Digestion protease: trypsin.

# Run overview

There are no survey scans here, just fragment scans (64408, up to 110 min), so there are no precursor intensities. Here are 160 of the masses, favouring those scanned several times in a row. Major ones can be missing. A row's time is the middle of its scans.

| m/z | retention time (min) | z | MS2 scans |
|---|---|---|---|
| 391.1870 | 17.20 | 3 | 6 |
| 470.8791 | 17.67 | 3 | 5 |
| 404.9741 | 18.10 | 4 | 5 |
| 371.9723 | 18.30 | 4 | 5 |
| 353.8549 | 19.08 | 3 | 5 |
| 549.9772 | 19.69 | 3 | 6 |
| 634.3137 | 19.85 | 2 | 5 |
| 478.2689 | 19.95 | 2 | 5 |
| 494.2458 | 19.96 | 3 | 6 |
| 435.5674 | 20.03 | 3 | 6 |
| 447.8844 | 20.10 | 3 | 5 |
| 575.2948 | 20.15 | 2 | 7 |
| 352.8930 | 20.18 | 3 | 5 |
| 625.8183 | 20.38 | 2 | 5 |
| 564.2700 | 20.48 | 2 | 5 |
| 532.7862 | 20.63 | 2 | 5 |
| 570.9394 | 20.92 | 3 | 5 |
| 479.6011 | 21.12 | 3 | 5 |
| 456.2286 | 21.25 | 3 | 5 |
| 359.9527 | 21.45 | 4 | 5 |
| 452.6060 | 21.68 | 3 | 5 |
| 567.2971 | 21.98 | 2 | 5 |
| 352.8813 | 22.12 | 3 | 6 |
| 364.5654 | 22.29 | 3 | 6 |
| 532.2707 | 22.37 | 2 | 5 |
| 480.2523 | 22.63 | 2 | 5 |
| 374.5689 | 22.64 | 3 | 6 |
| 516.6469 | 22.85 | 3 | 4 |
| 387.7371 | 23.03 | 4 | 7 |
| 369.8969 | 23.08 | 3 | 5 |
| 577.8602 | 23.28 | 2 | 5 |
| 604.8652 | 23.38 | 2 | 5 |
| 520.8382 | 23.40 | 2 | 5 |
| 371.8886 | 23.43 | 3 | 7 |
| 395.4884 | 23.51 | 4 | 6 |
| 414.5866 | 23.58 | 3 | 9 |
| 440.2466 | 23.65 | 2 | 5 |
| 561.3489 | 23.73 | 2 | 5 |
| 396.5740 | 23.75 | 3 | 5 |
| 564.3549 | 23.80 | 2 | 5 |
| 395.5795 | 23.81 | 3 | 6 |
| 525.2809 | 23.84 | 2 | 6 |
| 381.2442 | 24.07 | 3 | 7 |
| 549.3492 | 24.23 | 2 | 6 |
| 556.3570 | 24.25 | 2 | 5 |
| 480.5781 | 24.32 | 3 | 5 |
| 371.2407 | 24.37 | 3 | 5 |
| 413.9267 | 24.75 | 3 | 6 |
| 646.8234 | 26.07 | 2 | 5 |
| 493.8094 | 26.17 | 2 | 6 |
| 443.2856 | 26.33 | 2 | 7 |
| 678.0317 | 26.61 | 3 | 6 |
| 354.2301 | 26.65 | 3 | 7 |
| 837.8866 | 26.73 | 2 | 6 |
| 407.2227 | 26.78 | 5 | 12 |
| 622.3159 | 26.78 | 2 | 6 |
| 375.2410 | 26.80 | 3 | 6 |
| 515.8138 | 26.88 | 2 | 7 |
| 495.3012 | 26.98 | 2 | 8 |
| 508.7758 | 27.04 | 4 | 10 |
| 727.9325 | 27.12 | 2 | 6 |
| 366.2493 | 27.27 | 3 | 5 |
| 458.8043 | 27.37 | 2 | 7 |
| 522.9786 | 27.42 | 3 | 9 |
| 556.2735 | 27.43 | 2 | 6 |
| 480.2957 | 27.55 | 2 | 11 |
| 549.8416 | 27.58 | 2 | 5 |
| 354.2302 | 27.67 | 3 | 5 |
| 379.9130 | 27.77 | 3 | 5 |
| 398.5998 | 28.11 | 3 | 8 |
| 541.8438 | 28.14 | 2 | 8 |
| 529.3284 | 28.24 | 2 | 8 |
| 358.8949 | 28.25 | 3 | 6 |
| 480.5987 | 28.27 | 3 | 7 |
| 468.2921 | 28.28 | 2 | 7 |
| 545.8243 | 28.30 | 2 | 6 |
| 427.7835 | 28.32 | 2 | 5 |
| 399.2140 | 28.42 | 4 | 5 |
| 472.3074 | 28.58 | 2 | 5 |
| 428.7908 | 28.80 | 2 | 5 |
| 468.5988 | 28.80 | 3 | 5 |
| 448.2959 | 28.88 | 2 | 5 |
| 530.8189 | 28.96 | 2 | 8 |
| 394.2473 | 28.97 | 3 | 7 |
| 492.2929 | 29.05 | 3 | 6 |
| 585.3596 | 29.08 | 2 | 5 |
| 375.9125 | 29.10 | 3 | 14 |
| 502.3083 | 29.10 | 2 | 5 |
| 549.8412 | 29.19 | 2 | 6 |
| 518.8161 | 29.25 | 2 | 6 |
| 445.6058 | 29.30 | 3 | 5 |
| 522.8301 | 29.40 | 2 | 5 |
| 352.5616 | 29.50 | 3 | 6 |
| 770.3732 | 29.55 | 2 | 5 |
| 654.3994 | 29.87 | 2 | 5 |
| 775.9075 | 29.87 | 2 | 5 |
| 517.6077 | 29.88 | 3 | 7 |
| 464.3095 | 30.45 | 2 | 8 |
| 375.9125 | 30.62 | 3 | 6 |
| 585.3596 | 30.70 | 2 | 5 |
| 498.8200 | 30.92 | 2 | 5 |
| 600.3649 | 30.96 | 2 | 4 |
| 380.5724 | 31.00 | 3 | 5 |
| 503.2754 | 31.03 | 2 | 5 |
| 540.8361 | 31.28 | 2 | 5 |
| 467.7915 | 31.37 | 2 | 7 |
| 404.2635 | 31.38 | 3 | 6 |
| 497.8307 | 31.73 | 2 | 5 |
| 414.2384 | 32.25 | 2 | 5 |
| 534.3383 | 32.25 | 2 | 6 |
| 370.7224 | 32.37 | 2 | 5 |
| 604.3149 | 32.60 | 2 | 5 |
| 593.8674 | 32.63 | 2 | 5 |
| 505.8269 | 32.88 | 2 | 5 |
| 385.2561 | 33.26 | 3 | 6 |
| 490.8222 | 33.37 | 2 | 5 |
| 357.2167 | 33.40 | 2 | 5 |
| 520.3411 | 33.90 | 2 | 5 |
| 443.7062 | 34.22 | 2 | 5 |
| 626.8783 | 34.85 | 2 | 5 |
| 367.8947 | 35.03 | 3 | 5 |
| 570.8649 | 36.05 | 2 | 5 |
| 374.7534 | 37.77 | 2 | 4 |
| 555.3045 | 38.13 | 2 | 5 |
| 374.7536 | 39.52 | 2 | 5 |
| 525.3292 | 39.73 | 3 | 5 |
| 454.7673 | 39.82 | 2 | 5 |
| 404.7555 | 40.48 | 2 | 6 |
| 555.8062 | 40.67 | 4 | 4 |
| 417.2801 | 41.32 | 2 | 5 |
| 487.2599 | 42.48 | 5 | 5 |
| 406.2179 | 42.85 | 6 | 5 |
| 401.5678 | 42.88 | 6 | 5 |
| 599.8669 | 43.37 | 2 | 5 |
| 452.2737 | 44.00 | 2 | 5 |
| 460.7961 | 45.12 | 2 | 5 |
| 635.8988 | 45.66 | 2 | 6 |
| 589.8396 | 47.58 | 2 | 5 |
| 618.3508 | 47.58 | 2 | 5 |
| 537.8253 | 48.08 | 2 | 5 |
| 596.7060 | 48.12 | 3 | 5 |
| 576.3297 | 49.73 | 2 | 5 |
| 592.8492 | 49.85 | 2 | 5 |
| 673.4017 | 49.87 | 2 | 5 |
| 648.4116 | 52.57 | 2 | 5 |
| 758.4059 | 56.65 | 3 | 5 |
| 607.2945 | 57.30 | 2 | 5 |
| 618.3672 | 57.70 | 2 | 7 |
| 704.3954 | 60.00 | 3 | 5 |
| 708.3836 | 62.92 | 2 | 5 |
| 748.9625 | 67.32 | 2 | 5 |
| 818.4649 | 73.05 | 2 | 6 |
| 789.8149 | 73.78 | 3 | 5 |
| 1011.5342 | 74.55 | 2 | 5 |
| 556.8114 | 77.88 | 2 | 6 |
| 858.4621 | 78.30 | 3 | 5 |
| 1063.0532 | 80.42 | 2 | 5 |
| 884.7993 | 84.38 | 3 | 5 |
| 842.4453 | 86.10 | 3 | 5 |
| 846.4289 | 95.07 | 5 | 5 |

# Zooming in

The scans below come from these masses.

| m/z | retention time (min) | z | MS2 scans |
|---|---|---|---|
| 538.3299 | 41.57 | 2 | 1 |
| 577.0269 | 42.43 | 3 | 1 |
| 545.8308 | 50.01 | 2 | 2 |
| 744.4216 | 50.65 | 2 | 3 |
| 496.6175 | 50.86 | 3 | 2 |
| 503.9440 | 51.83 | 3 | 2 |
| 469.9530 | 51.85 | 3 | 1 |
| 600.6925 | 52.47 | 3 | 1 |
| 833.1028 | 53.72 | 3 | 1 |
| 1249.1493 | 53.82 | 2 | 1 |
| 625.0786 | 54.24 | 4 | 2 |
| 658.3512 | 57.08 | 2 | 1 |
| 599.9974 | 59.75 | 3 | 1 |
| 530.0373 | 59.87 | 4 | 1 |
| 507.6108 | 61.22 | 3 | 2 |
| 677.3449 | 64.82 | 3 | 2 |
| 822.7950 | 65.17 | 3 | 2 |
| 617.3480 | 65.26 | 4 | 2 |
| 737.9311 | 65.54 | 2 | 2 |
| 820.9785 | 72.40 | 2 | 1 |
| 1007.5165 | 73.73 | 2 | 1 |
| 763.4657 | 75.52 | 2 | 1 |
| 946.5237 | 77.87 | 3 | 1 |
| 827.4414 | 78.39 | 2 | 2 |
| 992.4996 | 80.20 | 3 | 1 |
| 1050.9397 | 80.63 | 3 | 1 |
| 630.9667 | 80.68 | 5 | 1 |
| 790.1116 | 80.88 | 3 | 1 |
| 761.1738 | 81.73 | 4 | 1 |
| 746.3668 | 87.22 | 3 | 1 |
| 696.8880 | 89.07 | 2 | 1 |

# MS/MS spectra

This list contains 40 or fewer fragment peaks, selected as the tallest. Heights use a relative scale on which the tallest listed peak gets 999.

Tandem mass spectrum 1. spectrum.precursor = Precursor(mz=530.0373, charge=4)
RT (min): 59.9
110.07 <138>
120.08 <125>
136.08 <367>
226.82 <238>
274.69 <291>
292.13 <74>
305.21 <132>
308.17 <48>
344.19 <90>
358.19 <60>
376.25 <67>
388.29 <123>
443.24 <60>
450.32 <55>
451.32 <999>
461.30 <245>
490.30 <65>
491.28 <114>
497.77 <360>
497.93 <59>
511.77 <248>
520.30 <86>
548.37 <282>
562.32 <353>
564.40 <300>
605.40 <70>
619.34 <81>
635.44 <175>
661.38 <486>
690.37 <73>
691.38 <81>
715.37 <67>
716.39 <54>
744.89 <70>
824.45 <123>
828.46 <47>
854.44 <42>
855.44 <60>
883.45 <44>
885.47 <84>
Fragment assignments: 451.32 y1 +K[+304.2071]; 548.37 y2 +P; 274.69 y2++; 605.40 y3 +G; 376.25 b1 +[+304.2071]-A; 491.28 b2 +D; 715.37 b4 +SH; 358.19 b4++; 828.46 b5 +L; 885.47 b6 +G; 443.24 b6++; 511.77 b7++ +H; 308.17 int(HLG); 110.07 imm(H); 120.08 imm(F); 305.21 intact tag
Best match: [+304.2071]-ADSHLGHLFDDGPK[+304.2071] - 99%
Another precursor seems to contribute: [+304.2071]-GAEVYQAIK[+304.2071], charge 3, m/z 529.65; its peaks: 562.32 b3; 564.40 y2; 635.44 y3; 661.38 b4; 824.45 b5

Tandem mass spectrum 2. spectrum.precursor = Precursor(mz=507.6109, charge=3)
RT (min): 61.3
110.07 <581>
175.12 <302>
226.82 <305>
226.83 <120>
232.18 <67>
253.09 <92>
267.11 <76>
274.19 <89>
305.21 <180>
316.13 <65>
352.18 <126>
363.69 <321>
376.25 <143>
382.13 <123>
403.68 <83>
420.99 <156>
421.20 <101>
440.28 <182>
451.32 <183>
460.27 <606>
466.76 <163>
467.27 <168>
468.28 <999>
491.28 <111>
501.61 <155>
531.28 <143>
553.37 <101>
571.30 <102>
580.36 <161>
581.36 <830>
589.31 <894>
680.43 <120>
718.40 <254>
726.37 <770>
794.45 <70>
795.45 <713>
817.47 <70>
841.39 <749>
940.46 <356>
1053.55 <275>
Fragment assignments: 175.12 y1 +R; 274.19 y2 +V; 460.27 y3 +W; 589.31 y4 +E; 726.37 y5 +H; 363.69 y5++; 841.39 y6 +D; 421.20 y6++; 940.46 y7 +V; 1053.55 y8 +L; 468.28 b1 +[+304.2071]-Y; 581.36 b2 +L; 680.43 b3 +V; 795.45 b4 +D; 466.76 b5++ +H; 531.28 b6++ +E; 571.30 y4-H2O; 440.28 a1; 553.37 a2; 501.61 precursor-H2O+++; 253.09 int(DH); 267.11 int(HE); 316.13 int(EW); 382.13 int(DHE); 110.07 imm(H); 305.21 intact tag
Best match: [+304.2071]-YLVDHEWVR - 99%

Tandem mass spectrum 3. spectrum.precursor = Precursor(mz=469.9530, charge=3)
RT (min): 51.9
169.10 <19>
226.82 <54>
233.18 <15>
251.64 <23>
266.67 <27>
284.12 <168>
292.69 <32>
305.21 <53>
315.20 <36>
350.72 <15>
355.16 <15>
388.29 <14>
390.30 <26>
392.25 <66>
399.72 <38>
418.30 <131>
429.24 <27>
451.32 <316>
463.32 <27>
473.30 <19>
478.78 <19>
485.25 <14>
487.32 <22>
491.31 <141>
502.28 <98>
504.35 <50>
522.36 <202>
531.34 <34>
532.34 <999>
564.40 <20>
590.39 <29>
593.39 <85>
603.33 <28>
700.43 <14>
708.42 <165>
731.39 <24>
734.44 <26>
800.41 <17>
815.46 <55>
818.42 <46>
Fragment assignments: 451.32 y1 +K[+304.2071]; 522.36 y2 +A; 593.39 y3 +A; 708.42 y4 +D; 418.30 b1 +[+304.2071]-L; 532.34 b2 +N; 700.43 b4 +PA; 815.46 b5 +D; 390.30 a1; 504.35 a2; 169.10 int(PA); 284.12 int(PAD); 355.16 int(PADA); 305.21 intact tag
Best match: [+304.2071]-LNPADAAK[+304.2071] - 99%
Another precursor seems to contribute: [+304.2071]-SVVSGATPVMR, charge 3, m/z 469.94; its peaks: 491.31 b2; 502.28 y4; 590.39 b3; 603.33 y5; 731.39 y7; 734.44 b5; 818.42 y8

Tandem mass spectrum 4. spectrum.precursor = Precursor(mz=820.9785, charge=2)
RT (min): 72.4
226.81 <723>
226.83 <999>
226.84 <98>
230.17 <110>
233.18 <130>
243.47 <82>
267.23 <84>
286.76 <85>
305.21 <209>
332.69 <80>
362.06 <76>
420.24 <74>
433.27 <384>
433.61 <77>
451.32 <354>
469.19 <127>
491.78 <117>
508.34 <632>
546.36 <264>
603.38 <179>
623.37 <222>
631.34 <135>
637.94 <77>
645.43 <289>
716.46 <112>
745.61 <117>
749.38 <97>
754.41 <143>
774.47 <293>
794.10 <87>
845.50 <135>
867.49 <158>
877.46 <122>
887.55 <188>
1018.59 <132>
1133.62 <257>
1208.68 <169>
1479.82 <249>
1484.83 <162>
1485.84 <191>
Fragment assignments: 451.32 y1 +K[+304.2071]; 508.34 y2 +G; 623.37 y3 +N[+0.9840]; 754.41 y4 +M; 867.49 y5 +L; 1208.68 y8 +LVE; 433.27 b1 +[+304.2071]-Q; 546.36 b2 +L; 645.43 b3 +V; 774.47 b4 +E; 887.55 b5 +L; 1018.59 b6 +M; 1133.62 b7 +N[+0.9840]; 305.21 intact tag
Best match: [+304.2071]-QLVELMN[+0.9840]GK[+304.2071] - 99%

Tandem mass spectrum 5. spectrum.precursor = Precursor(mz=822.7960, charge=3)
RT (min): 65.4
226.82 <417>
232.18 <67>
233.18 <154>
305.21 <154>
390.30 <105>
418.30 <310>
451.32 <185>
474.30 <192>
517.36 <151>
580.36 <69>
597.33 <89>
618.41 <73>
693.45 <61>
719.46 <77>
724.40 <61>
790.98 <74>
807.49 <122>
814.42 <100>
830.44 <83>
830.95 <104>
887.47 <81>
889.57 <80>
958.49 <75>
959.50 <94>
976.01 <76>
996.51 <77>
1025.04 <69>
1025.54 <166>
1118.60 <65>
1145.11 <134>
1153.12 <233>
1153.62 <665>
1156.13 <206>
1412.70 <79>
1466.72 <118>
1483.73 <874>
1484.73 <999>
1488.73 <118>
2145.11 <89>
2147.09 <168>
Fragment assignments: 451.32 y1 +K[+304.2071]; 580.36 y2 +E; 693.45 y3 +L; 807.49 y4 +N; 597.33 y7++ +RDN[+0.9840]; 1025.04 y16++; 418.30 b1 +[+304.2071]-I; 517.36 b2 +V; 618.41 b3 +T; 719.46 b4 +T; 889.57 b6 +LG; 830.44 b13++; 887.47 b14++ +N; 390.30 a1; 305.21 intact tag; 830.95 b13++ iso1; 1025.54 y16++ iso1
Best match: [+304.2071]-IVTTLGPATDRDN[+0.9840]NLEK[+304.2071] - 98%

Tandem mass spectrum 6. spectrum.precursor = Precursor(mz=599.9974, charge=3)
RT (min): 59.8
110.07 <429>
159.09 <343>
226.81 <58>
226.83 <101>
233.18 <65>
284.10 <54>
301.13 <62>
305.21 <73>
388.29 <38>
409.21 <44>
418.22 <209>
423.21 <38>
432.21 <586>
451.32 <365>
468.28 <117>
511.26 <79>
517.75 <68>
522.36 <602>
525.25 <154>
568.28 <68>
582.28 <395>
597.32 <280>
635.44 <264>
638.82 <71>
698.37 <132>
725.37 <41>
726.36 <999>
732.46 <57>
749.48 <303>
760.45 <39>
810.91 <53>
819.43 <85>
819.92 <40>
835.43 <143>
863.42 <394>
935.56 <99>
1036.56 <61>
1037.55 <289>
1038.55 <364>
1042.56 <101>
Fragment assignments: 451.32 y1 +K[+304.2071]; 522.36 y2 +A; 635.44 y3 +L; 749.48 y4 +N; 935.56 y5 +W; 468.28 b1 +[+304.2071]-Y; 597.32 b2 +E; 726.36 b3 +E; 863.42 b4 +H; 432.21 b4++; 525.25 b5++ +W; 582.28 b6++ +N; 638.82 b7++ +L; 732.46 y4-NH3; 423.21 b4-H2O++; 698.37 a3; 835.43 a4; 301.13 int(WN); 110.07 imm(H); 159.09 imm(W); 305.21 intact tag
Best match: [+304.2071]-YEEHWNLAK[+304.2071] - 99%

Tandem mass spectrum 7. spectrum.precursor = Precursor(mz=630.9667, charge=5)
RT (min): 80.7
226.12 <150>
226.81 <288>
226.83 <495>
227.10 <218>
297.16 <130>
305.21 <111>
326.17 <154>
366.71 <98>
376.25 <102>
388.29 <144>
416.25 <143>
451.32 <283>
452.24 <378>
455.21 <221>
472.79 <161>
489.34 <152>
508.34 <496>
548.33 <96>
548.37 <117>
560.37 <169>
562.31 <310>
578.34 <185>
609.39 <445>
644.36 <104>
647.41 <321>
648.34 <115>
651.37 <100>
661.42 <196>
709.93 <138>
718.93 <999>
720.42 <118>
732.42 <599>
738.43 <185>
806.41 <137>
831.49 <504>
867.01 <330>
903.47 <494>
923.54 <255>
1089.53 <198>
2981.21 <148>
Fragment assignments: 451.32 y1 +K[+304.2071]; 508.34 y2 +G; 609.39 y3 +T; 738.43 y4 +E; 376.25 b1 +[+304.2071]-A; 489.34 b2 +L; 560.37 b3 +A; 647.41 b4 +S; 661.42 b7++ +LEK[+304.2071]; 718.93 b8++ +D; 831.49 b10++ +PQ; 867.01 b11++ +A; 923.54 b12++ +I; 720.42 y4-H2O; 644.36 y9-H2O++; 709.93 b8-H2O++; 226.12 int(PQ); 227.10 int(PE); 297.16 int(PQA); 326.17 int(PEV); 455.21 int(PEVE); 548.33 int(K[+304.2071]D); 305.21 intact tag
Best match: [+304.2071]-ALASLEK[+304.2071]DPQAIPEVELETGK[+304.2071] - 99%

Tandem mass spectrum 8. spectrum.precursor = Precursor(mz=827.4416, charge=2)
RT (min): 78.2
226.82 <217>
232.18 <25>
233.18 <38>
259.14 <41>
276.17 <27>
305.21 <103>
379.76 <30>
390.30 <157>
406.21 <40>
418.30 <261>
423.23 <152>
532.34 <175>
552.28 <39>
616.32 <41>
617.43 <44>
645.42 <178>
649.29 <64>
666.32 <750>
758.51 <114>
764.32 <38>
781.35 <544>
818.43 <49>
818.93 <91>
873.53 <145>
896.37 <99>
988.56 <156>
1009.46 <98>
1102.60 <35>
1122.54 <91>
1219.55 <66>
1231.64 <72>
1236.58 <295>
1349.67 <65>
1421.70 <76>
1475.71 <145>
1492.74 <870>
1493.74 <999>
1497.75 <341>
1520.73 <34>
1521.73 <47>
Fragment assignments: 276.17 y2 +TR; 423.23 y3 +F; 552.28 y4 +Q[+0.9840]; 666.32 y5 +N; 781.35 y6 +D; 896.37 y7 +D; 1009.46 y8 +L; 1122.54 y9 +L; 1236.58 y10 +N; 418.30 b1 +[+304.2071]-I; 532.34 b2 +N; 645.42 b3 +L; 758.51 b4 +L; 873.53 b5 +D; 988.56 b6 +D; 1102.60 b7 +N; 1231.64 b8 +Q[+0.9840]; 259.14 y2-NH3; 406.21 y3-NH3; 649.29 y5-NH3; 764.32 y6-NH3; 1219.55 y10-NH3; 390.30 a1; 617.43 a3; 818.43 precursor-H2O++; 818.93 precursor-NH3++; 305.21 intact tag
Best match: [+304.2071]-INLLDDNQ[+0.9840]FTR - 99%

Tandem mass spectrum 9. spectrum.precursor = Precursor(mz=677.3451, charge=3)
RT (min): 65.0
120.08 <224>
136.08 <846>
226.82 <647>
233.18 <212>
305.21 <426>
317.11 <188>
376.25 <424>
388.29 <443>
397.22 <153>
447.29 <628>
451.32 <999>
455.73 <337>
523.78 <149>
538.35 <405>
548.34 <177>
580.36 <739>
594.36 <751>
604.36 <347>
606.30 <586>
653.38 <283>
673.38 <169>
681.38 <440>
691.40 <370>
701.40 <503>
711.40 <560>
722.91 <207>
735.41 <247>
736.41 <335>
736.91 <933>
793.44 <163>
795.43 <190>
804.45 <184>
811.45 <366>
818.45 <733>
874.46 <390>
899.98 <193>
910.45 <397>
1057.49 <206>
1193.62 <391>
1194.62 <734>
Fragment assignments: 451.32 y1 +K[+304.2071]; 580.36 y2 +E; 711.40 y3 +M; 874.46 y4 +Y; 376.25 b1 +[+304.2071]-A; 447.29 b2 +A; 594.36 b3 +F; 681.38 b4 +S; 795.43 b5 +N; 910.45 b6 +D; 1057.49 b7 +M[+15.9949]; 317.11 int(SND); 120.08 imm(F); 136.08 imm(Y); 305.21 intact tag
Best match: [+304.2071]-AAFSNDM[+15.9949]VYMEK[+304.2071] - 99%
Another precursor seems to contribute: [+304.2071]-ALDSYDK[+304.2071]AYYVGTDSK[+304.2071], charge 4, m/z 677.87; its peaks: 538.35 y2; 604.36 b3; 653.38 y3; 691.40 b4; 811.45 y5

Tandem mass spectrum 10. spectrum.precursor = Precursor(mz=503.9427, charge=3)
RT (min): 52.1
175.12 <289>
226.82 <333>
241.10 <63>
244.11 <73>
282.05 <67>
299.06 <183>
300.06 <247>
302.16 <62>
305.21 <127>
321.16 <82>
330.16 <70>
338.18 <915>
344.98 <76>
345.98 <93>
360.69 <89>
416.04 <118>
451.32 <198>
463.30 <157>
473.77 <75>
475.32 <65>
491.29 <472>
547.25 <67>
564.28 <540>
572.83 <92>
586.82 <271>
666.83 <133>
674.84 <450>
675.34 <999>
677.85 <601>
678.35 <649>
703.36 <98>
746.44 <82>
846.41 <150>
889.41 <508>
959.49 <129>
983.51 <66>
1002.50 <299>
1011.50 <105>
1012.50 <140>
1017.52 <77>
Fragment assignments: 175.12 y1 +R; 338.18 y2 +Y; 564.28 y4 +PE; 360.69 y5++ +R; 491.29 b1 +[+304.2071]-W; 473.77 b5++; 586.82 b7++ +PE; 321.16 y2-NH3; 547.25 y4-NH3; 703.36 y5-NH3; 889.41 y7-NH3; 1002.50 y8-NH3; 463.30 a1; 305.21 intact tag
Best match: [+304.2071]-WIGERPEYR - 99%

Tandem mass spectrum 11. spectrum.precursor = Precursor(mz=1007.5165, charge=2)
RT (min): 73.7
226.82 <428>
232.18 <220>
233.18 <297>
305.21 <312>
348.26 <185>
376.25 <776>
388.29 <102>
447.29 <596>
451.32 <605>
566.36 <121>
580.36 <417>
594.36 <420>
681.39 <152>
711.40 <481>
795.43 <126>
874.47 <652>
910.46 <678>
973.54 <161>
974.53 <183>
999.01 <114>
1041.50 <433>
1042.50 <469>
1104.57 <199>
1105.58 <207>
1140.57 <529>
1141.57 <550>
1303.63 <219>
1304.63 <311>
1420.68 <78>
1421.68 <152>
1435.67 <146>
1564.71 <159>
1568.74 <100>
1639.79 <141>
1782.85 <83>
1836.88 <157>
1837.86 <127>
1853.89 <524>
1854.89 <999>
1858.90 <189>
Against scan 9, the neutral mass is about 16.00 Da lighter. Shared peaks include that scan's b3, b4, b5, b6, y1, y2, y3 and y4. Shifted by that mass: that scan's b7 to 1041.50.
Fragment assignments: 451.32 y1 +K[+304.2071]; 580.36 y2 +E; 711.40 y3 +M; 874.47 y4 +Y; 973.54 y5 +V; 1104.57 y6 +M; 1420.68 y9 +SND; 376.25 b1 +[+304.2071]-A; 447.29 b2 +A; 594.36 b3 +F; 681.39 b4 +S; 795.43 b5 +N; 910.46 b6 +D; 1041.50 b7 +M; 1140.57 b8 +V; 1303.63 b9 +Y; 348.26 a1; 566.36 a3; 305.21 intact tag; 974.53 y5 iso1; 1042.50 b7 iso1; 1105.58 y6 iso1; 1141.57 b8 iso1; 1304.63 b9 iso1
Best match: [+304.2071]-AAFSNDMVYMEK[+304.2071] - 99%

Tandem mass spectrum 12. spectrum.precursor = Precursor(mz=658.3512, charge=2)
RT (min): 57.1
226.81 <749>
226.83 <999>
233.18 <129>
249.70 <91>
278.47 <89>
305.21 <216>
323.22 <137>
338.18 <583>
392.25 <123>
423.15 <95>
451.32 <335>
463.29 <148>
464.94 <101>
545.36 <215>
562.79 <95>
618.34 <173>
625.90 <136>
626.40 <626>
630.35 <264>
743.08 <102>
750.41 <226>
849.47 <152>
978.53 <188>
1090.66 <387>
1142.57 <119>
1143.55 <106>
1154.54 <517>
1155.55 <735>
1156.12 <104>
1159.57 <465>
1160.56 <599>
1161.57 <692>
Fragment assignments: 338.18 y2 +YR; 392.25 b1 +[+304.2071]-S; 463.29 b2 +A; 750.41 b4 +WT; 849.47 b5 +V; 978.53 b6 +E; 305.21 intact tag
Best match: [+304.2071]-SAWTVEYR - 90%

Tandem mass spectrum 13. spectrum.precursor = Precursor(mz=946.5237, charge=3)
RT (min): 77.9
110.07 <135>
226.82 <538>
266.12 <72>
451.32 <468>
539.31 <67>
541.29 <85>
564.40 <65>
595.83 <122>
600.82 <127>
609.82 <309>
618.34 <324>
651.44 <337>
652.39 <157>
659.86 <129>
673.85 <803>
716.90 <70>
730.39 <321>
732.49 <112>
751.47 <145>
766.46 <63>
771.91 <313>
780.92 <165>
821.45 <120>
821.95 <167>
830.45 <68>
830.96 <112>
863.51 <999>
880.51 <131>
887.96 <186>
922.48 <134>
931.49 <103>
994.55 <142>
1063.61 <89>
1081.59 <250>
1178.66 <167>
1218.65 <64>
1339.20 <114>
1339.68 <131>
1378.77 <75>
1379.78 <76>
Fragment assignments: 451.32 y1 +K[+304.2071]; 564.40 y2 +I; 651.44 y3 +S; 766.46 y4 +D; 863.51 y5 +P; 1178.66 y8 +DSL; 1378.77 y10 +TV; 539.31 b2 +[+304.2071]-SF; 652.39 b3 +I; 751.47 b4 +V; 880.51 b5 +E; 994.55 b6 +N; 1081.59 b7 +S; 1218.65 b8 +H; 609.82 b8++; 673.85 b9++ +Q; 730.39 b10++ +I; 780.92 b11++ +T; 830.45 b12++ +V; 887.96 b13++ +D; 931.49 b14++ +S; 600.82 b8-H2O++; 771.91 b11-H2O++; 821.45 b12-H2O++; 821.95 b12-NH3++; 922.48 b14-H2O++; 266.12 int(HQ); 110.07 imm(H); 830.96 b12++ iso1; 1379.78 y10 iso1
Best match: [+304.2071]-SFIVENSHQITVDSLPDSIK[+304.2071] - 99%

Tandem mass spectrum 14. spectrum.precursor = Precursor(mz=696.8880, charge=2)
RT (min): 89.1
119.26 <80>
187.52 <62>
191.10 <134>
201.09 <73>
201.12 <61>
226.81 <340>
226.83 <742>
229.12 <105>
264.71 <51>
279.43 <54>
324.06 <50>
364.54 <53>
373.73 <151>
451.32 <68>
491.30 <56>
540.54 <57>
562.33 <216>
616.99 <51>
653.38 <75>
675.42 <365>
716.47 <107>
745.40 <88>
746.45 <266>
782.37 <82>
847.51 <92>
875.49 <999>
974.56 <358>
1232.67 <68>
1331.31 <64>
Fragment assignments: 191.10 y2 +TA; 491.30 b1 +[+304.2071]-W; 562.33 b2 +A; 675.42 b3 +L; 746.45 b4 +A; 875.49 b5 +E; 974.56 b6 +V; 847.51 a5; 201.09 int(AE); 201.12 int(EV-CO); 229.12 int(EV)
Best match: [+304.2071]-WALAEVVETA - 99%

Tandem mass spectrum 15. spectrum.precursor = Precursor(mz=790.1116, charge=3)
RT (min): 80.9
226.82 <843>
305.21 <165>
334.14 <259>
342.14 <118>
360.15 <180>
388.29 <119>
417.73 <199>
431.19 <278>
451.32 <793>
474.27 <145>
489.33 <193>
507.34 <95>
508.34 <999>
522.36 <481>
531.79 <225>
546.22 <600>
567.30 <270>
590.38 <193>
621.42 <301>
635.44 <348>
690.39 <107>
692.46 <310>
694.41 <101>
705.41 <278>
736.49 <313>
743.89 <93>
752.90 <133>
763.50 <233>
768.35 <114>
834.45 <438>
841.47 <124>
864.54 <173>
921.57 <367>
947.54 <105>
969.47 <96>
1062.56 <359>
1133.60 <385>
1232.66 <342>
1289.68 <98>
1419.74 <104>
Fragment assignments: 451.32 y1 +K[+304.2071]; 508.34 y2 +G; 621.42 y3 +I; 692.46 y4 +A; 763.50 y5 +A; 864.54 y6 +T; 489.33 b2 +[+304.2071]-AI; 590.38 b3 +T; 705.41 b4 +D; 834.45 b5 +E; 947.54 b6 +L; 1062.56 b7 +D; 1133.60 b8 +A; 1232.66 b9 +V; 1289.68 b10 +G; 305.21 intact tag
Best match: [+304.2071]-AITDELDAVGNTTAAIGK[+304.2071] - 99%

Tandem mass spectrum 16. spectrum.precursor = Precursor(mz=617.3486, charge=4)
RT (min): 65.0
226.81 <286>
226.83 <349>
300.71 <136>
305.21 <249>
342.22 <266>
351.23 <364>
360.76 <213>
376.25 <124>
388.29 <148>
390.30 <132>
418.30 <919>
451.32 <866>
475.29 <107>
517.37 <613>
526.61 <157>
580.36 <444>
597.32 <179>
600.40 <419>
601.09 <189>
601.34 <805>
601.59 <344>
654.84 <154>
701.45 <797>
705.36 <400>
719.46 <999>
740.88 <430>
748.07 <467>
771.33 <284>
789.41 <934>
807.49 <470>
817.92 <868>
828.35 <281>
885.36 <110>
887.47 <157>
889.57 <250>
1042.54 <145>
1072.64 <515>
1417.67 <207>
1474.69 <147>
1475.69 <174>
The same neutral mass as scan 5, at another charge and at about the same time. Shared peaks include that scan's b2, b4, b6, b14++, y1, y2, y4 and y7++.
Fragment assignments: 451.32 y1 +K[+304.2071]; 580.36 y2 +E; 807.49 y4 +NL; 597.32 y7++ +RDN[+0.9840]; 654.84 y8++ +D; 705.36 y9++ +T; 740.88 y10++ +A; 789.41 y11++ +P; 526.61 y11+++; 817.92 y12++ +G; 418.30 b1 +[+304.2071]-I; 517.37 b2 +V; 719.46 b4 +TT; 889.57 b6 +LG; 887.47 b14++; 600.40 b3-H2O; 701.45 b4-H2O; 390.30 a1; 305.21 intact tag
Best match: [+304.2071]-IVTTLGPATDRDN[+0.9840]NLEK[+304.2071] - 95%

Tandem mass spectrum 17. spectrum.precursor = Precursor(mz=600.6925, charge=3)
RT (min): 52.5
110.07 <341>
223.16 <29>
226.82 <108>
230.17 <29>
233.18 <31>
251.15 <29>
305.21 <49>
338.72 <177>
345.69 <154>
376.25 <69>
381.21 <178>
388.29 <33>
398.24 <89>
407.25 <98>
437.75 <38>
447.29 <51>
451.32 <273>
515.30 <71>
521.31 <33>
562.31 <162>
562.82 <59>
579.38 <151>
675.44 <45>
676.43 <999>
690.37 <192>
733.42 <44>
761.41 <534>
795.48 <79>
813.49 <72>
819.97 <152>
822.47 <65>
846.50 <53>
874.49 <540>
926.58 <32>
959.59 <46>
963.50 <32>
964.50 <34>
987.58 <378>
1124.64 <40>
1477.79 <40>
Fragment assignments: 451.32 y1 +K[+304.2071]; 579.38 y2 +Q; 676.43 y3 +P; 338.72 y3++; 813.49 y4 +H; 407.25 y4++; 926.58 y5 +L; 376.25 b1 +[+304.2071]-A; 447.29 b2 +A; 562.31 b3 +D; 690.37 b4 +Q; 761.41 b5 +A; 874.49 b6 +L; 987.58 b7 +L; 1124.64 b8 +H; 562.82 b8++; 795.48 y4-H2O; 733.42 a5; 846.50 a6; 959.59 a7; 223.16 int(LH-CO); 251.15 int(LH); 110.07 imm(H); 305.21 intact tag
Best match: [+304.2071]-AADQALLHPQK[+304.2071] - 99%

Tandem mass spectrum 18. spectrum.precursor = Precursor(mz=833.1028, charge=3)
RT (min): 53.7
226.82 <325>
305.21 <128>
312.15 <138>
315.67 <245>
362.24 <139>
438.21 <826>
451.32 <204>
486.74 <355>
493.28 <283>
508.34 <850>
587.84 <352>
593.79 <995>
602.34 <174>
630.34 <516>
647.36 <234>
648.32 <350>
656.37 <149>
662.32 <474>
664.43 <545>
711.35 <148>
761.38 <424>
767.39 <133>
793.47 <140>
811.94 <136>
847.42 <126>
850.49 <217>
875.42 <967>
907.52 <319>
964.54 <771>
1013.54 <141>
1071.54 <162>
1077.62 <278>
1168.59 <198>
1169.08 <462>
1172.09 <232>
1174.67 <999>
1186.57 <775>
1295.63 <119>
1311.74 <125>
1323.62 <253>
Fragment assignments: 451.32 y1 +K[+304.2071]; 508.34 y2 +G; 664.43 y4 +GV; 793.47 y5 +E; 850.49 y6 +G; 907.52 y7 +G; 964.54 y8 +G; 1077.62 y9 +L; 1174.67 y10 +P; 587.84 y10++; 1311.74 y11 +H; 656.37 y11++; 811.94 y14++ +PVD; 362.24 b1 +[+304.2071]-G; 493.28 b2 +M; 630.34 b3 +H; 315.67 b3++; 761.38 b4 +M; 875.42 b5 +N; 438.21 b5++; 486.74 b6++ +P; 1071.54 b7 +V; 1186.57 b8 +D; 593.79 b8++; 1323.62 b9 +H; 662.32 b9++; 767.39 b11++ +PL; 647.36 y11-H2O++; 602.34 a3; 847.42 a5; 1295.63 a9; 312.15 int(PVD); 305.21 intact tag
Best match: [+304.2071]-GMHMNPVDHPLGGGEGVGK[+304.2071] - 99%

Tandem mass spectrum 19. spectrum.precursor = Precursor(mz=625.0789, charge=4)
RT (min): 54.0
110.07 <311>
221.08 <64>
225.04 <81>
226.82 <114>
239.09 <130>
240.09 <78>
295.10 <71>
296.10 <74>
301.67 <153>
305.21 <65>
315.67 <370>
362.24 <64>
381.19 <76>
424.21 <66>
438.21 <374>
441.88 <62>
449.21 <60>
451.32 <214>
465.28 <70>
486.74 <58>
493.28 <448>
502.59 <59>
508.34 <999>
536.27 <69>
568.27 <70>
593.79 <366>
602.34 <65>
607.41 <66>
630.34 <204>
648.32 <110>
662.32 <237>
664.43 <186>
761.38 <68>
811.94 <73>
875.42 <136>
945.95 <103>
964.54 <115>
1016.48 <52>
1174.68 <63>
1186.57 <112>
The same neutral mass as scan 18, in a different charge state and at about the same time. Recurring here: that scan's b8++, b9++, y1, y2, y4, y8, y10 and y14++.
Fragment assignments: 451.32 y1 +K[+304.2071]; 508.34 y2 +G; 607.41 y3 +V; 664.43 y4 +G; 964.54 y8; 1174.68 y10 +PL; 811.94 y14++; 362.24 b1 +[+304.2071]-G; 493.28 b2 +M; 630.34 b3 +H; 315.67 b3++; 761.38 b4 +M; 381.19 b4++; 875.42 b5 +N; 438.21 b5++; 486.74 b6++ +P; 536.27 b7++ +V; 1186.57 b8 +D; 593.79 b8++; 662.32 b9++ +H; 441.88 b9+++; 945.95 b16++; 465.28 a2; 602.34 a3; 449.21 int(PVDH); 110.07 imm(H); 305.21 intact tag
Best match: [+304.2071]-GMHMNPVDHPLGGGEGVGK[+304.2071] - 99%

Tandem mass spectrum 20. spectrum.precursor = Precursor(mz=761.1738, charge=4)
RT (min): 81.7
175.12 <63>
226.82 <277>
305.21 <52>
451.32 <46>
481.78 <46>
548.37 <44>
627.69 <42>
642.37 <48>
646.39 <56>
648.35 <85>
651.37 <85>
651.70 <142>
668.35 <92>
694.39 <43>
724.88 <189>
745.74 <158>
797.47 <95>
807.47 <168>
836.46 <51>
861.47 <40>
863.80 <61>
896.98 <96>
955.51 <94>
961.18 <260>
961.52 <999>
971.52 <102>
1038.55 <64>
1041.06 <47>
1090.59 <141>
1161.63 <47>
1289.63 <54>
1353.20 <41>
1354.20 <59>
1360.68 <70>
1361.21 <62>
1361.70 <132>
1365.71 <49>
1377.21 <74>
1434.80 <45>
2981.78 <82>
Fragment assignments: 175.12 y1 +R; 694.39 y6; 807.47 y7 +L; 1090.59 y10 +PAD; 1161.63 y11 +A; 797.47 y12++ +K[+304.2071]; 481.78 b6++; 724.88 b10++; 627.69 b11+++ +K[+304.2071]; 651.37 b12+++ +A; 745.74 b15+++ +PAD; 305.21 intact tag; 651.70 b12+++ iso1
Best match: [+304.2071]-VSTVRDIEEDK[+304.2071]APADLASTFLR - 90%

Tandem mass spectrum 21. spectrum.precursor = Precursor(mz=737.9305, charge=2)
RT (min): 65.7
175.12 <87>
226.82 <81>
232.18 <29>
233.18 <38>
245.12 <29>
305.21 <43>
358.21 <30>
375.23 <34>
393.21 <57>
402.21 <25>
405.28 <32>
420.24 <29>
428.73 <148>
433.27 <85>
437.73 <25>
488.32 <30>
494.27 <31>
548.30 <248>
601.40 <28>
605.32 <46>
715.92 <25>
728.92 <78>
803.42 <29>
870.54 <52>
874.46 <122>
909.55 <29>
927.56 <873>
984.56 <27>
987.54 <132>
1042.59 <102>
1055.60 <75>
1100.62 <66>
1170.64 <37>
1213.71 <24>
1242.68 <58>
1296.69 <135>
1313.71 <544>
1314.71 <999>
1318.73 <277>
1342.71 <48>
Fragment assignments: 175.12 y1 +R; 375.23 y3 +LS; 488.32 y4 +I; 601.40 y5 +L; 870.54 y8 +PTA; 927.56 y9 +G; 1042.59 y10 +D; 433.27 b1 +[+304.2071]-Q; 548.30 b2 +D; 605.32 b3 +G; 803.42 b5 +PT; 874.46 b6 +A; 987.54 b7 +L; 1100.62 b8 +I; 1213.71 b9 +L; 245.12 y2-NH3; 358.21 y3-NH3; 909.55 y9-H2O; 405.28 a1; 728.92 precursor-H2O++; 305.21 intact tag
Best match: [+304.2071]-QDGPTALILSR - 99%

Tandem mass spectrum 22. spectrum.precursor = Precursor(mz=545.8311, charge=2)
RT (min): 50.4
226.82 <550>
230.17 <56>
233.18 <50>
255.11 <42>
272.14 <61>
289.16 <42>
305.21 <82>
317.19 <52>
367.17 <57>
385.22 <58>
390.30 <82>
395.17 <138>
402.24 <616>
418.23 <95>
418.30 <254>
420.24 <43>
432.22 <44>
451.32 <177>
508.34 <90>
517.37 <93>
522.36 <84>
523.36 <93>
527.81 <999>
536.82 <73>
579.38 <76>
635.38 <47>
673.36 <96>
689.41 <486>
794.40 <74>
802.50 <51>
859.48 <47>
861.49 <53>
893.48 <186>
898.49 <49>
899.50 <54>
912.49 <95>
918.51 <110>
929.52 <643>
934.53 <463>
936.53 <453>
Fragment assignments: 289.16 y2 +NR; 402.24 y3 +I; 673.36 y6 +VGD; 418.30 b1 +[+304.2071]-I; 517.37 b2 +V; 689.41 b4 +GD; 802.50 b5 +I; 272.14 y2-NH3; 385.22 y3-NH3; 390.30 a1; 305.21 intact tag
Best match: [+304.2071]-IVGDINR - 85%

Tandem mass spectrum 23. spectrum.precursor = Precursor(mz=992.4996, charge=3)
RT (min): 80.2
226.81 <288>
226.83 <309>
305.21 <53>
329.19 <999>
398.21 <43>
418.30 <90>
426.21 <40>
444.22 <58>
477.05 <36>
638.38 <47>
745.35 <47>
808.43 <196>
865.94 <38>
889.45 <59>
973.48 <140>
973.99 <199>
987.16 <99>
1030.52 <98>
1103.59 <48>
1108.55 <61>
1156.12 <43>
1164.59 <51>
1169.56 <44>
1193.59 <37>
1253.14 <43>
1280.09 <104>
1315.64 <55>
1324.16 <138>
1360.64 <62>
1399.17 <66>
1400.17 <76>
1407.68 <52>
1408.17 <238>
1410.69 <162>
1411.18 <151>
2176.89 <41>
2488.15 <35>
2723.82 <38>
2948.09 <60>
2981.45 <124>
Fragment assignments: 329.19 y3 +GPR; 444.22 y4 +N[+0.9840]; 889.45 y9; 1103.59 y11 +LT; 808.43 y15++; 865.94 y16++ +D; 973.48 y18++ +TN; 1169.56 y21++ +YND; 418.30 b1 +[+304.2071]-L; 638.38 b3 +GY; 1030.52 b6 +YND; 1360.64 b9 +TND; 1164.59 b18++; 1324.16 b21++ +GFN[+0.9840]; 426.21 y4-H2O; 1315.64 b21-NH3++; 305.21 intact tag; 973.99 y18++ iso1
Best match: [+304.2071]-LGYYNDTNDNRELLTAGLGFN[+0.9840]GPR - 90%

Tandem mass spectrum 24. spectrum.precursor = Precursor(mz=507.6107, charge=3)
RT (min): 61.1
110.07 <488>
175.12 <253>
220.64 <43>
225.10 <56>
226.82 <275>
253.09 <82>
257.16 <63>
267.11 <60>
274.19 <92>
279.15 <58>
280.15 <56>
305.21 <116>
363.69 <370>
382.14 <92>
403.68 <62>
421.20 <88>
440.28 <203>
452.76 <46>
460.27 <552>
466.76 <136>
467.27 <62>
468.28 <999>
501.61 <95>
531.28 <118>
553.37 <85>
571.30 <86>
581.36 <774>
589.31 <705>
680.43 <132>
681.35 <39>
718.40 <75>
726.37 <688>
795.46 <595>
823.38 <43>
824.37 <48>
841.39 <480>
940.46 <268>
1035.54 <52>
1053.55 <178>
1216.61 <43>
Same precursor as scan 2 and at about the same time. Shared peaks include scan 2's y3, y4, y5, y5++, y6, y6++, y7 and y8.
Fragment assignments: 175.12 y1 +R; 274.19 y2 +V; 460.27 y3 +W; 589.31 y4 +E; 726.37 y5 +H; 363.69 y5++; 841.39 y6 +D; 421.20 y6++; 940.46 y7 +V; 1053.55 y8 +L; 468.28 b1 +[+304.2071]-Y; 581.36 b2 +L; 680.43 b3 +V; 795.46 b4 +D; 466.76 b5++ +H; 531.28 b6++ +E; 257.16 y2-NH3; 571.30 y4-H2O; 823.38 y6-H2O; 824.37 y6-NH3; 1035.54 y8-H2O; 440.28 a1; 553.37 a2; 501.61 precursor-H2O+++; 225.10 int(DH-CO); 253.09 int(DH); 267.11 int(HE); 382.14 int(DHE); 110.07 imm(H); 305.21 intact tag
Best match: [+304.2071]-YLVDHEWVR - 99%

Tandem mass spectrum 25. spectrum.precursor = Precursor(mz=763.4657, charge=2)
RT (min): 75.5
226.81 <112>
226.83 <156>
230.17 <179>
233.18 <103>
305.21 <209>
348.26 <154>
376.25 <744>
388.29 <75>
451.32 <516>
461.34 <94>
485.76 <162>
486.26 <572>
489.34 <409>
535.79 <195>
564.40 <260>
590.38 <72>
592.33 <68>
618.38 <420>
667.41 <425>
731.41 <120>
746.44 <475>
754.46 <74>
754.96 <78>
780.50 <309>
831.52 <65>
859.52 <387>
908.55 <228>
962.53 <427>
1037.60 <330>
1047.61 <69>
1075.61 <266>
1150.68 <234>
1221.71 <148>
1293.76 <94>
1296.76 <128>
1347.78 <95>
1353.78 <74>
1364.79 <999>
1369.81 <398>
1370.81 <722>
Fragment assignments: 451.32 y1 +K[+304.2071]; 564.40 y2 +L; 667.41 y3 +C; 780.50 y4 +L; 908.55 y5 +Q; 1037.60 y6 +E; 1150.68 y7 +I; 376.25 b1 +[+304.2071]-A; 489.34 b2 +I; 618.38 b3 +E; 746.44 b4 +Q; 859.52 b5 +L; 962.53 b6 +C; 1075.61 b7 +L; 348.26 a1; 461.34 a2; 590.38 a3; 831.52 a5; 1047.61 a7; 754.46 precursor-H2O++; 754.96 precursor-NH3++; 305.21 intact tag
Best match: [+304.2071]-AIEQLCLK[+304.2071] - 99%

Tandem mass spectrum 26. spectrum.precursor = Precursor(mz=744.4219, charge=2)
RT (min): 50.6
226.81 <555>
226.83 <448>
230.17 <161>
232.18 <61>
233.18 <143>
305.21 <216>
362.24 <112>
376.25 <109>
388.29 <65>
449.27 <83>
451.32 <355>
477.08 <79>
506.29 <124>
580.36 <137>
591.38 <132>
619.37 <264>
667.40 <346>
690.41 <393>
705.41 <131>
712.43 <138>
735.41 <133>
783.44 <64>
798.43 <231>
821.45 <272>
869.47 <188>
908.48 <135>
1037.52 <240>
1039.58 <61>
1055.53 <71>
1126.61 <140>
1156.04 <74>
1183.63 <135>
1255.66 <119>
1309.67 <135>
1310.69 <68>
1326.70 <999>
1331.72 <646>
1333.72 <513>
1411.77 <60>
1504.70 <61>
Fragment assignments: 451.32 y1 +K[+304.2071]; 580.36 y2 +E; 667.40 y3 +S; 798.43 y4 +M; 869.47 y5 +A; 1039.58 y7 +GL; 1126.61 y8 +S; 362.24 b1 +[+304.2071]-G; 449.27 b2 +S; 506.29 b3 +G; 619.37 b4 +L; 690.41 b5 +A; 821.45 b6 +M; 908.48 b7 +S; 1037.52 b8 +E; 591.38 a4; 735.41 precursor-H2O++; 305.21 intact tag
Best match: [+304.2071]-GSGLAMSEK[+304.2071] - 99%

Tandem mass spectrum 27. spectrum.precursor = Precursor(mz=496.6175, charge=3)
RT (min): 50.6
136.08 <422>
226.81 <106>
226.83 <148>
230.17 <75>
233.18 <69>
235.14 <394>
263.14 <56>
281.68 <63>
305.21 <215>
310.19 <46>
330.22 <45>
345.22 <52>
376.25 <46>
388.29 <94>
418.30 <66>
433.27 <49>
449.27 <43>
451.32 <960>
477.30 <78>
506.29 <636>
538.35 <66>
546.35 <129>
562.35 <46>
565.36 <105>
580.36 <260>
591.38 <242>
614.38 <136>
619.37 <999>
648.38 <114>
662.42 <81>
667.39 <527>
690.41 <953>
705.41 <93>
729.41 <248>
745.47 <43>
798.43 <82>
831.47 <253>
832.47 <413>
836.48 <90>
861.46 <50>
The same neutral mass as scan 26, in a different charge state and at about the same time. Shared peaks include that scan's b3, b4, b5, y1, y2, y3 and y4.
Fragment assignments: 451.32 y1 +K[+304.2071]; 580.36 y2 +E; 667.39 y3 +S; 798.43 y4 +M; 506.29 b3 +[+304.2071]-GSG; 619.37 b4 +L; 690.41 b5 +A; 562.35 y2-H2O; 281.68 y2-H2O++; 591.38 a4; 662.42 a5; 305.21 intact tag
Best match: [+304.2071]-GSGLAMSEK[+304.2071] - 99%

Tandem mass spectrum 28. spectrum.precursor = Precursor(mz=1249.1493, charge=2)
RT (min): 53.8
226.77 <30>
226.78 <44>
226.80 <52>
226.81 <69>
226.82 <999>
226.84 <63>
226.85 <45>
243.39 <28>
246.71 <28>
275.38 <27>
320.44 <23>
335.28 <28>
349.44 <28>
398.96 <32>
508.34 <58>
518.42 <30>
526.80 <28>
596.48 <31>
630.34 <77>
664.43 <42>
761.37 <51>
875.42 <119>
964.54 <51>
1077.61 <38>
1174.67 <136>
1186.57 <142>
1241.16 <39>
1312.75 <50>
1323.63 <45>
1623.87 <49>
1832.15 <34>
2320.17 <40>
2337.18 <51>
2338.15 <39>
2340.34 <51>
The same neutral mass as scan 19, in a different charge state and at about the same time. Shared peaks include that scan's b3, b4, b5, b8, y2, y4, y8 and y10.
Fragment assignments: 508.34 y2 +GK[+304.2071]; 664.43 y4 +GV; 964.54 y8; 1174.67 y10 +PL; 630.34 b3 +[+304.2071]-GMH; 761.37 b4 +M; 875.42 b5 +N; 1186.57 b8 +PVD; 1323.63 b9 +H
Best match: [+304.2071]-GMHMNPVDHPLGGGEGVGK[+304.2071] - 99%

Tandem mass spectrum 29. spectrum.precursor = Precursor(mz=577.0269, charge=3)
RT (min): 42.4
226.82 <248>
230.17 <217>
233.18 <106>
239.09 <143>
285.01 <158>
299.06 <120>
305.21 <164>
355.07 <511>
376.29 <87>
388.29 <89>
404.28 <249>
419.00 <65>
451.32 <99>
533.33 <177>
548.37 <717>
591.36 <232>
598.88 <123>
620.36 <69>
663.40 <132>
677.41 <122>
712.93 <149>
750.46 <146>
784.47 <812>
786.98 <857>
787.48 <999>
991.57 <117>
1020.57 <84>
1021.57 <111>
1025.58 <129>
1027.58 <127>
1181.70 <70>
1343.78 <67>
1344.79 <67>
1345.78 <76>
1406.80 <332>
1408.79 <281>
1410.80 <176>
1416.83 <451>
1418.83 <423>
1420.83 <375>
Fragment assignments: 451.32 y1 +K[+304.2071]; 548.37 y2 +P; 677.41 y3 +E; 598.88 y5++ +SK[+304.2071]; 663.40 y6++ +E; 404.28 b1 +[+304.2071]-V; 533.33 b2 +E; 620.36 b3 +S; 1181.70 b5 +K[+304.2071]E; 591.36 b5++; 376.29 a1; 305.21 intact tag
Best match: [+304.2071]-VESK[+304.2071]EPK[+304.2071] - 99%

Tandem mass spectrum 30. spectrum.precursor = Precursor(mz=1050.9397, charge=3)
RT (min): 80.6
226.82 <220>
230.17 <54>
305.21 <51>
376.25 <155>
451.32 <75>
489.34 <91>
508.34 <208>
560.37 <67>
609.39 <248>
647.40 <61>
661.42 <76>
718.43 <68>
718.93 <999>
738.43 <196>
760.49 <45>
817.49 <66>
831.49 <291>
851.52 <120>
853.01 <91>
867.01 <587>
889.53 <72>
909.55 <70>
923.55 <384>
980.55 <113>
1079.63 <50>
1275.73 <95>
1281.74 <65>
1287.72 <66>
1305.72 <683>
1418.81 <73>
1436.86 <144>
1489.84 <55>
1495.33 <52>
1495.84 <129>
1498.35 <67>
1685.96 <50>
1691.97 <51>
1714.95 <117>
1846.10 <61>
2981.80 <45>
The same neutral mass as scan 7, at another charge and at about the same time. The peaks in common include that scan's b8++, b10++, b11++, b12++, y1, y2, y3 and y4.
Fragment assignments: 451.32 y1 +K[+304.2071]; 508.34 y2 +G; 609.39 y3 +T; 738.43 y4 +E; 851.52 y5 +L; 980.55 y6 +E; 1079.63 y7 +V; 1305.72 y9 +PE; 1418.81 y10 +I; 1489.84 y11 +A; 1714.95 y13 +PQ; 376.25 b1 +[+304.2071]-A; 489.34 b2 +L; 560.37 b3 +A; 647.40 b4 +S; 760.49 b5 +L; 889.53 b6 +E; 661.42 b7++ +K[+304.2071]; 1436.86 b8 +D; 718.93 b8++; 831.49 b10++ +PQ; 867.01 b11++ +A; 1846.10 b12 +I; 923.55 b12++; 1287.72 y9-H2O; 305.21 intact tag
Best match: [+304.2071]-ALASLEK[+304.2071]DPQAIPEVELETGK[+304.2071] - 99%

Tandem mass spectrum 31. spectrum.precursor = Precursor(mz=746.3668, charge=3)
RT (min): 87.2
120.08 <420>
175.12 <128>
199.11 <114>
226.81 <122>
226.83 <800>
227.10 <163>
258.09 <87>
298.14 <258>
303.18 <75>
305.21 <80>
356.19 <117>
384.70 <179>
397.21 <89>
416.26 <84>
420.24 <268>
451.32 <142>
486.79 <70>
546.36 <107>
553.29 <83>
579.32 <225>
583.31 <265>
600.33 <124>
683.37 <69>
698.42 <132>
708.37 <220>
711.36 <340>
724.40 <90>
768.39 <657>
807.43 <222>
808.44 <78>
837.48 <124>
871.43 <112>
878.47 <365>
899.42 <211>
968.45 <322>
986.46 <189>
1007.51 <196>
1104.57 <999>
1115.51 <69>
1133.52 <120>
Fragment assignments: 175.12 y1 +R; 303.18 y3 +AG; 416.26 y4 +L; 579.32 y5 +Y; 708.37 y6 +E; 807.43 y7 +V; 878.47 y8 +A; 1007.51 y9 +E; 1104.57 y10 +P; 420.24 b1 +[+304.2071]-D; 583.31 b2 +Y; 711.36 b3 +Q; 768.39 b4 +G; 899.42 b5 +M; 986.46 b6 +S; 1133.52 b7 +F; 968.45 b6-H2O; 1115.51 b7-H2O; 683.37 a3; 871.43 a5; 199.11 int(PE-CO); 227.10 int(PE); 298.14 int(PEA); 397.21 int(PEAV); 120.08 imm(F); 305.21 intact tag
Best match: [+304.2071]-DYQGMSFPEAVEYLAGR - 99%

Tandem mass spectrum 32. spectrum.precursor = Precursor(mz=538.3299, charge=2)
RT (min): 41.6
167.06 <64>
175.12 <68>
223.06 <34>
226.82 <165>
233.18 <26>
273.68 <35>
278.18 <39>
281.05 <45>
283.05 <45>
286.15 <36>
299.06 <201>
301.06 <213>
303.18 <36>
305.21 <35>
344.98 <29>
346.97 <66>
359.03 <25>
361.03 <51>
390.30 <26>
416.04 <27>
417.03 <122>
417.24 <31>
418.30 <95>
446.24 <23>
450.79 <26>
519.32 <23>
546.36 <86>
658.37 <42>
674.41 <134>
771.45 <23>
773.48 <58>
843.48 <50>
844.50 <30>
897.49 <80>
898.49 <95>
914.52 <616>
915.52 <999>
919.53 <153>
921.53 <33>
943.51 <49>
Fragment assignments: 175.12 y1 +R; 303.18 y3 +AG; 658.37 y6 +QQV; 418.30 b1 +[+304.2071]-L; 546.36 b2 +Q; 674.41 b3 +Q; 773.48 b4 +V; 286.15 y3-NH3; 390.30 a1; 305.21 intact tag
Best match: [+304.2071]-LQQVAGR - 90%

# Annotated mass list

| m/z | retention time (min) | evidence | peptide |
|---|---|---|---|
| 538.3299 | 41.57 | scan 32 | [+304.2071]-LQQVAGR |
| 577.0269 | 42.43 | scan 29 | [+304.2071]-VESK[+304.2071]EPK[+304.2071] |
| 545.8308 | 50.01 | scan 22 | [+304.2071]-IVGDINR |
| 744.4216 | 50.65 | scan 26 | [+304.2071]-GSGLAMSEK[+304.2071] |
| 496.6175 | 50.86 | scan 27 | [+304.2071]-GSGLAMSEK[+304.2071] |
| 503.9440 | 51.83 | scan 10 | [+304.2071]-WIGERPEYR |
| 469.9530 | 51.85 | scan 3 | [+304.2071]-LNPADAAK[+304.2071] |
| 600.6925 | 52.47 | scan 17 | [+304.2071]-AADQALLHPQK[+304.2071] |
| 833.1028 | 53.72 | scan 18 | [+304.2071]-GMHMNPVDHPLGGGEGVGK[+304.2071] |
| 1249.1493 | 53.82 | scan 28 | [+304.2071]-GMHMNPVDHPLGGGEGVGK[+304.2071] |
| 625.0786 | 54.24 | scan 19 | [+304.2071]-GMHMNPVDHPLGGGEGVGK[+304.2071] |
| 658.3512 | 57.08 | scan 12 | [+304.2071]-SAWTVEYR |
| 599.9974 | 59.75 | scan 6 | [+304.2071]-YEEHWNLAK[+304.2071] |
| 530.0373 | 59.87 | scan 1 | [+304.2071]-ADSHLGHLFDDGPK[+304.2071] |
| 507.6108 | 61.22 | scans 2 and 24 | [+304.2071]-YLVDHEWVR |
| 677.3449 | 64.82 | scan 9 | [+304.2071]-AAFSNDM[+15.9949]VYMEK[+304.2071] |
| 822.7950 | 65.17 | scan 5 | [+304.2071]-IVTTLGPATDRDN[+0.9840]NLEK[+304.2071] |
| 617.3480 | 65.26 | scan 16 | [+304.2071]-IVTTLGPATDRDN[+0.9840]NLEK[+304.2071] |
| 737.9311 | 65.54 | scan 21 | [+304.2071]-QDGPTALILSR |
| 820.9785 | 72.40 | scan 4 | [+304.2071]-QLVELMN[+0.9840]GK[+304.2071] |
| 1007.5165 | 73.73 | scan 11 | [+304.2071]-AAFSNDMVYMEK[+304.2071] |
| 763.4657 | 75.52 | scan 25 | [+304.2071]-AIEQLCLK[+304.2071] |
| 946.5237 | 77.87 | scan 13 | [+304.2071]-SFIVENSHQITVDSLPDSIK[+304.2071] |
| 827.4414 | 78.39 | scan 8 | [+304.2071]-INLLDDNQ[+0.9840]FTR |
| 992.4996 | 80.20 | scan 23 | [+304.2071]-LGYYNDTNDNRELLTAGLGFN[+0.9840]GPR |
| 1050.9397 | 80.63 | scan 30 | [+304.2071]-ALASLEK[+304.2071]DPQAIPEVELETGK[+304.2071] |
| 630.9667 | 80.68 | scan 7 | [+304.2071]-ALASLEK[+304.2071]DPQAIPEVELETGK[+304.2071] |
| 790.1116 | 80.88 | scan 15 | [+304.2071]-AITDELDAVGNTTAAIGK[+304.2071] |
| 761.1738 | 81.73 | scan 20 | [+304.2071]-VSTVRDIEEDK[+304.2071]APADLASTFLR |
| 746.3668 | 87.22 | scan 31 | [+304.2071]-DYQGMSFPEAVEYLAGR |
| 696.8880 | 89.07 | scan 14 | [+304.2071]-WALAEVVETA |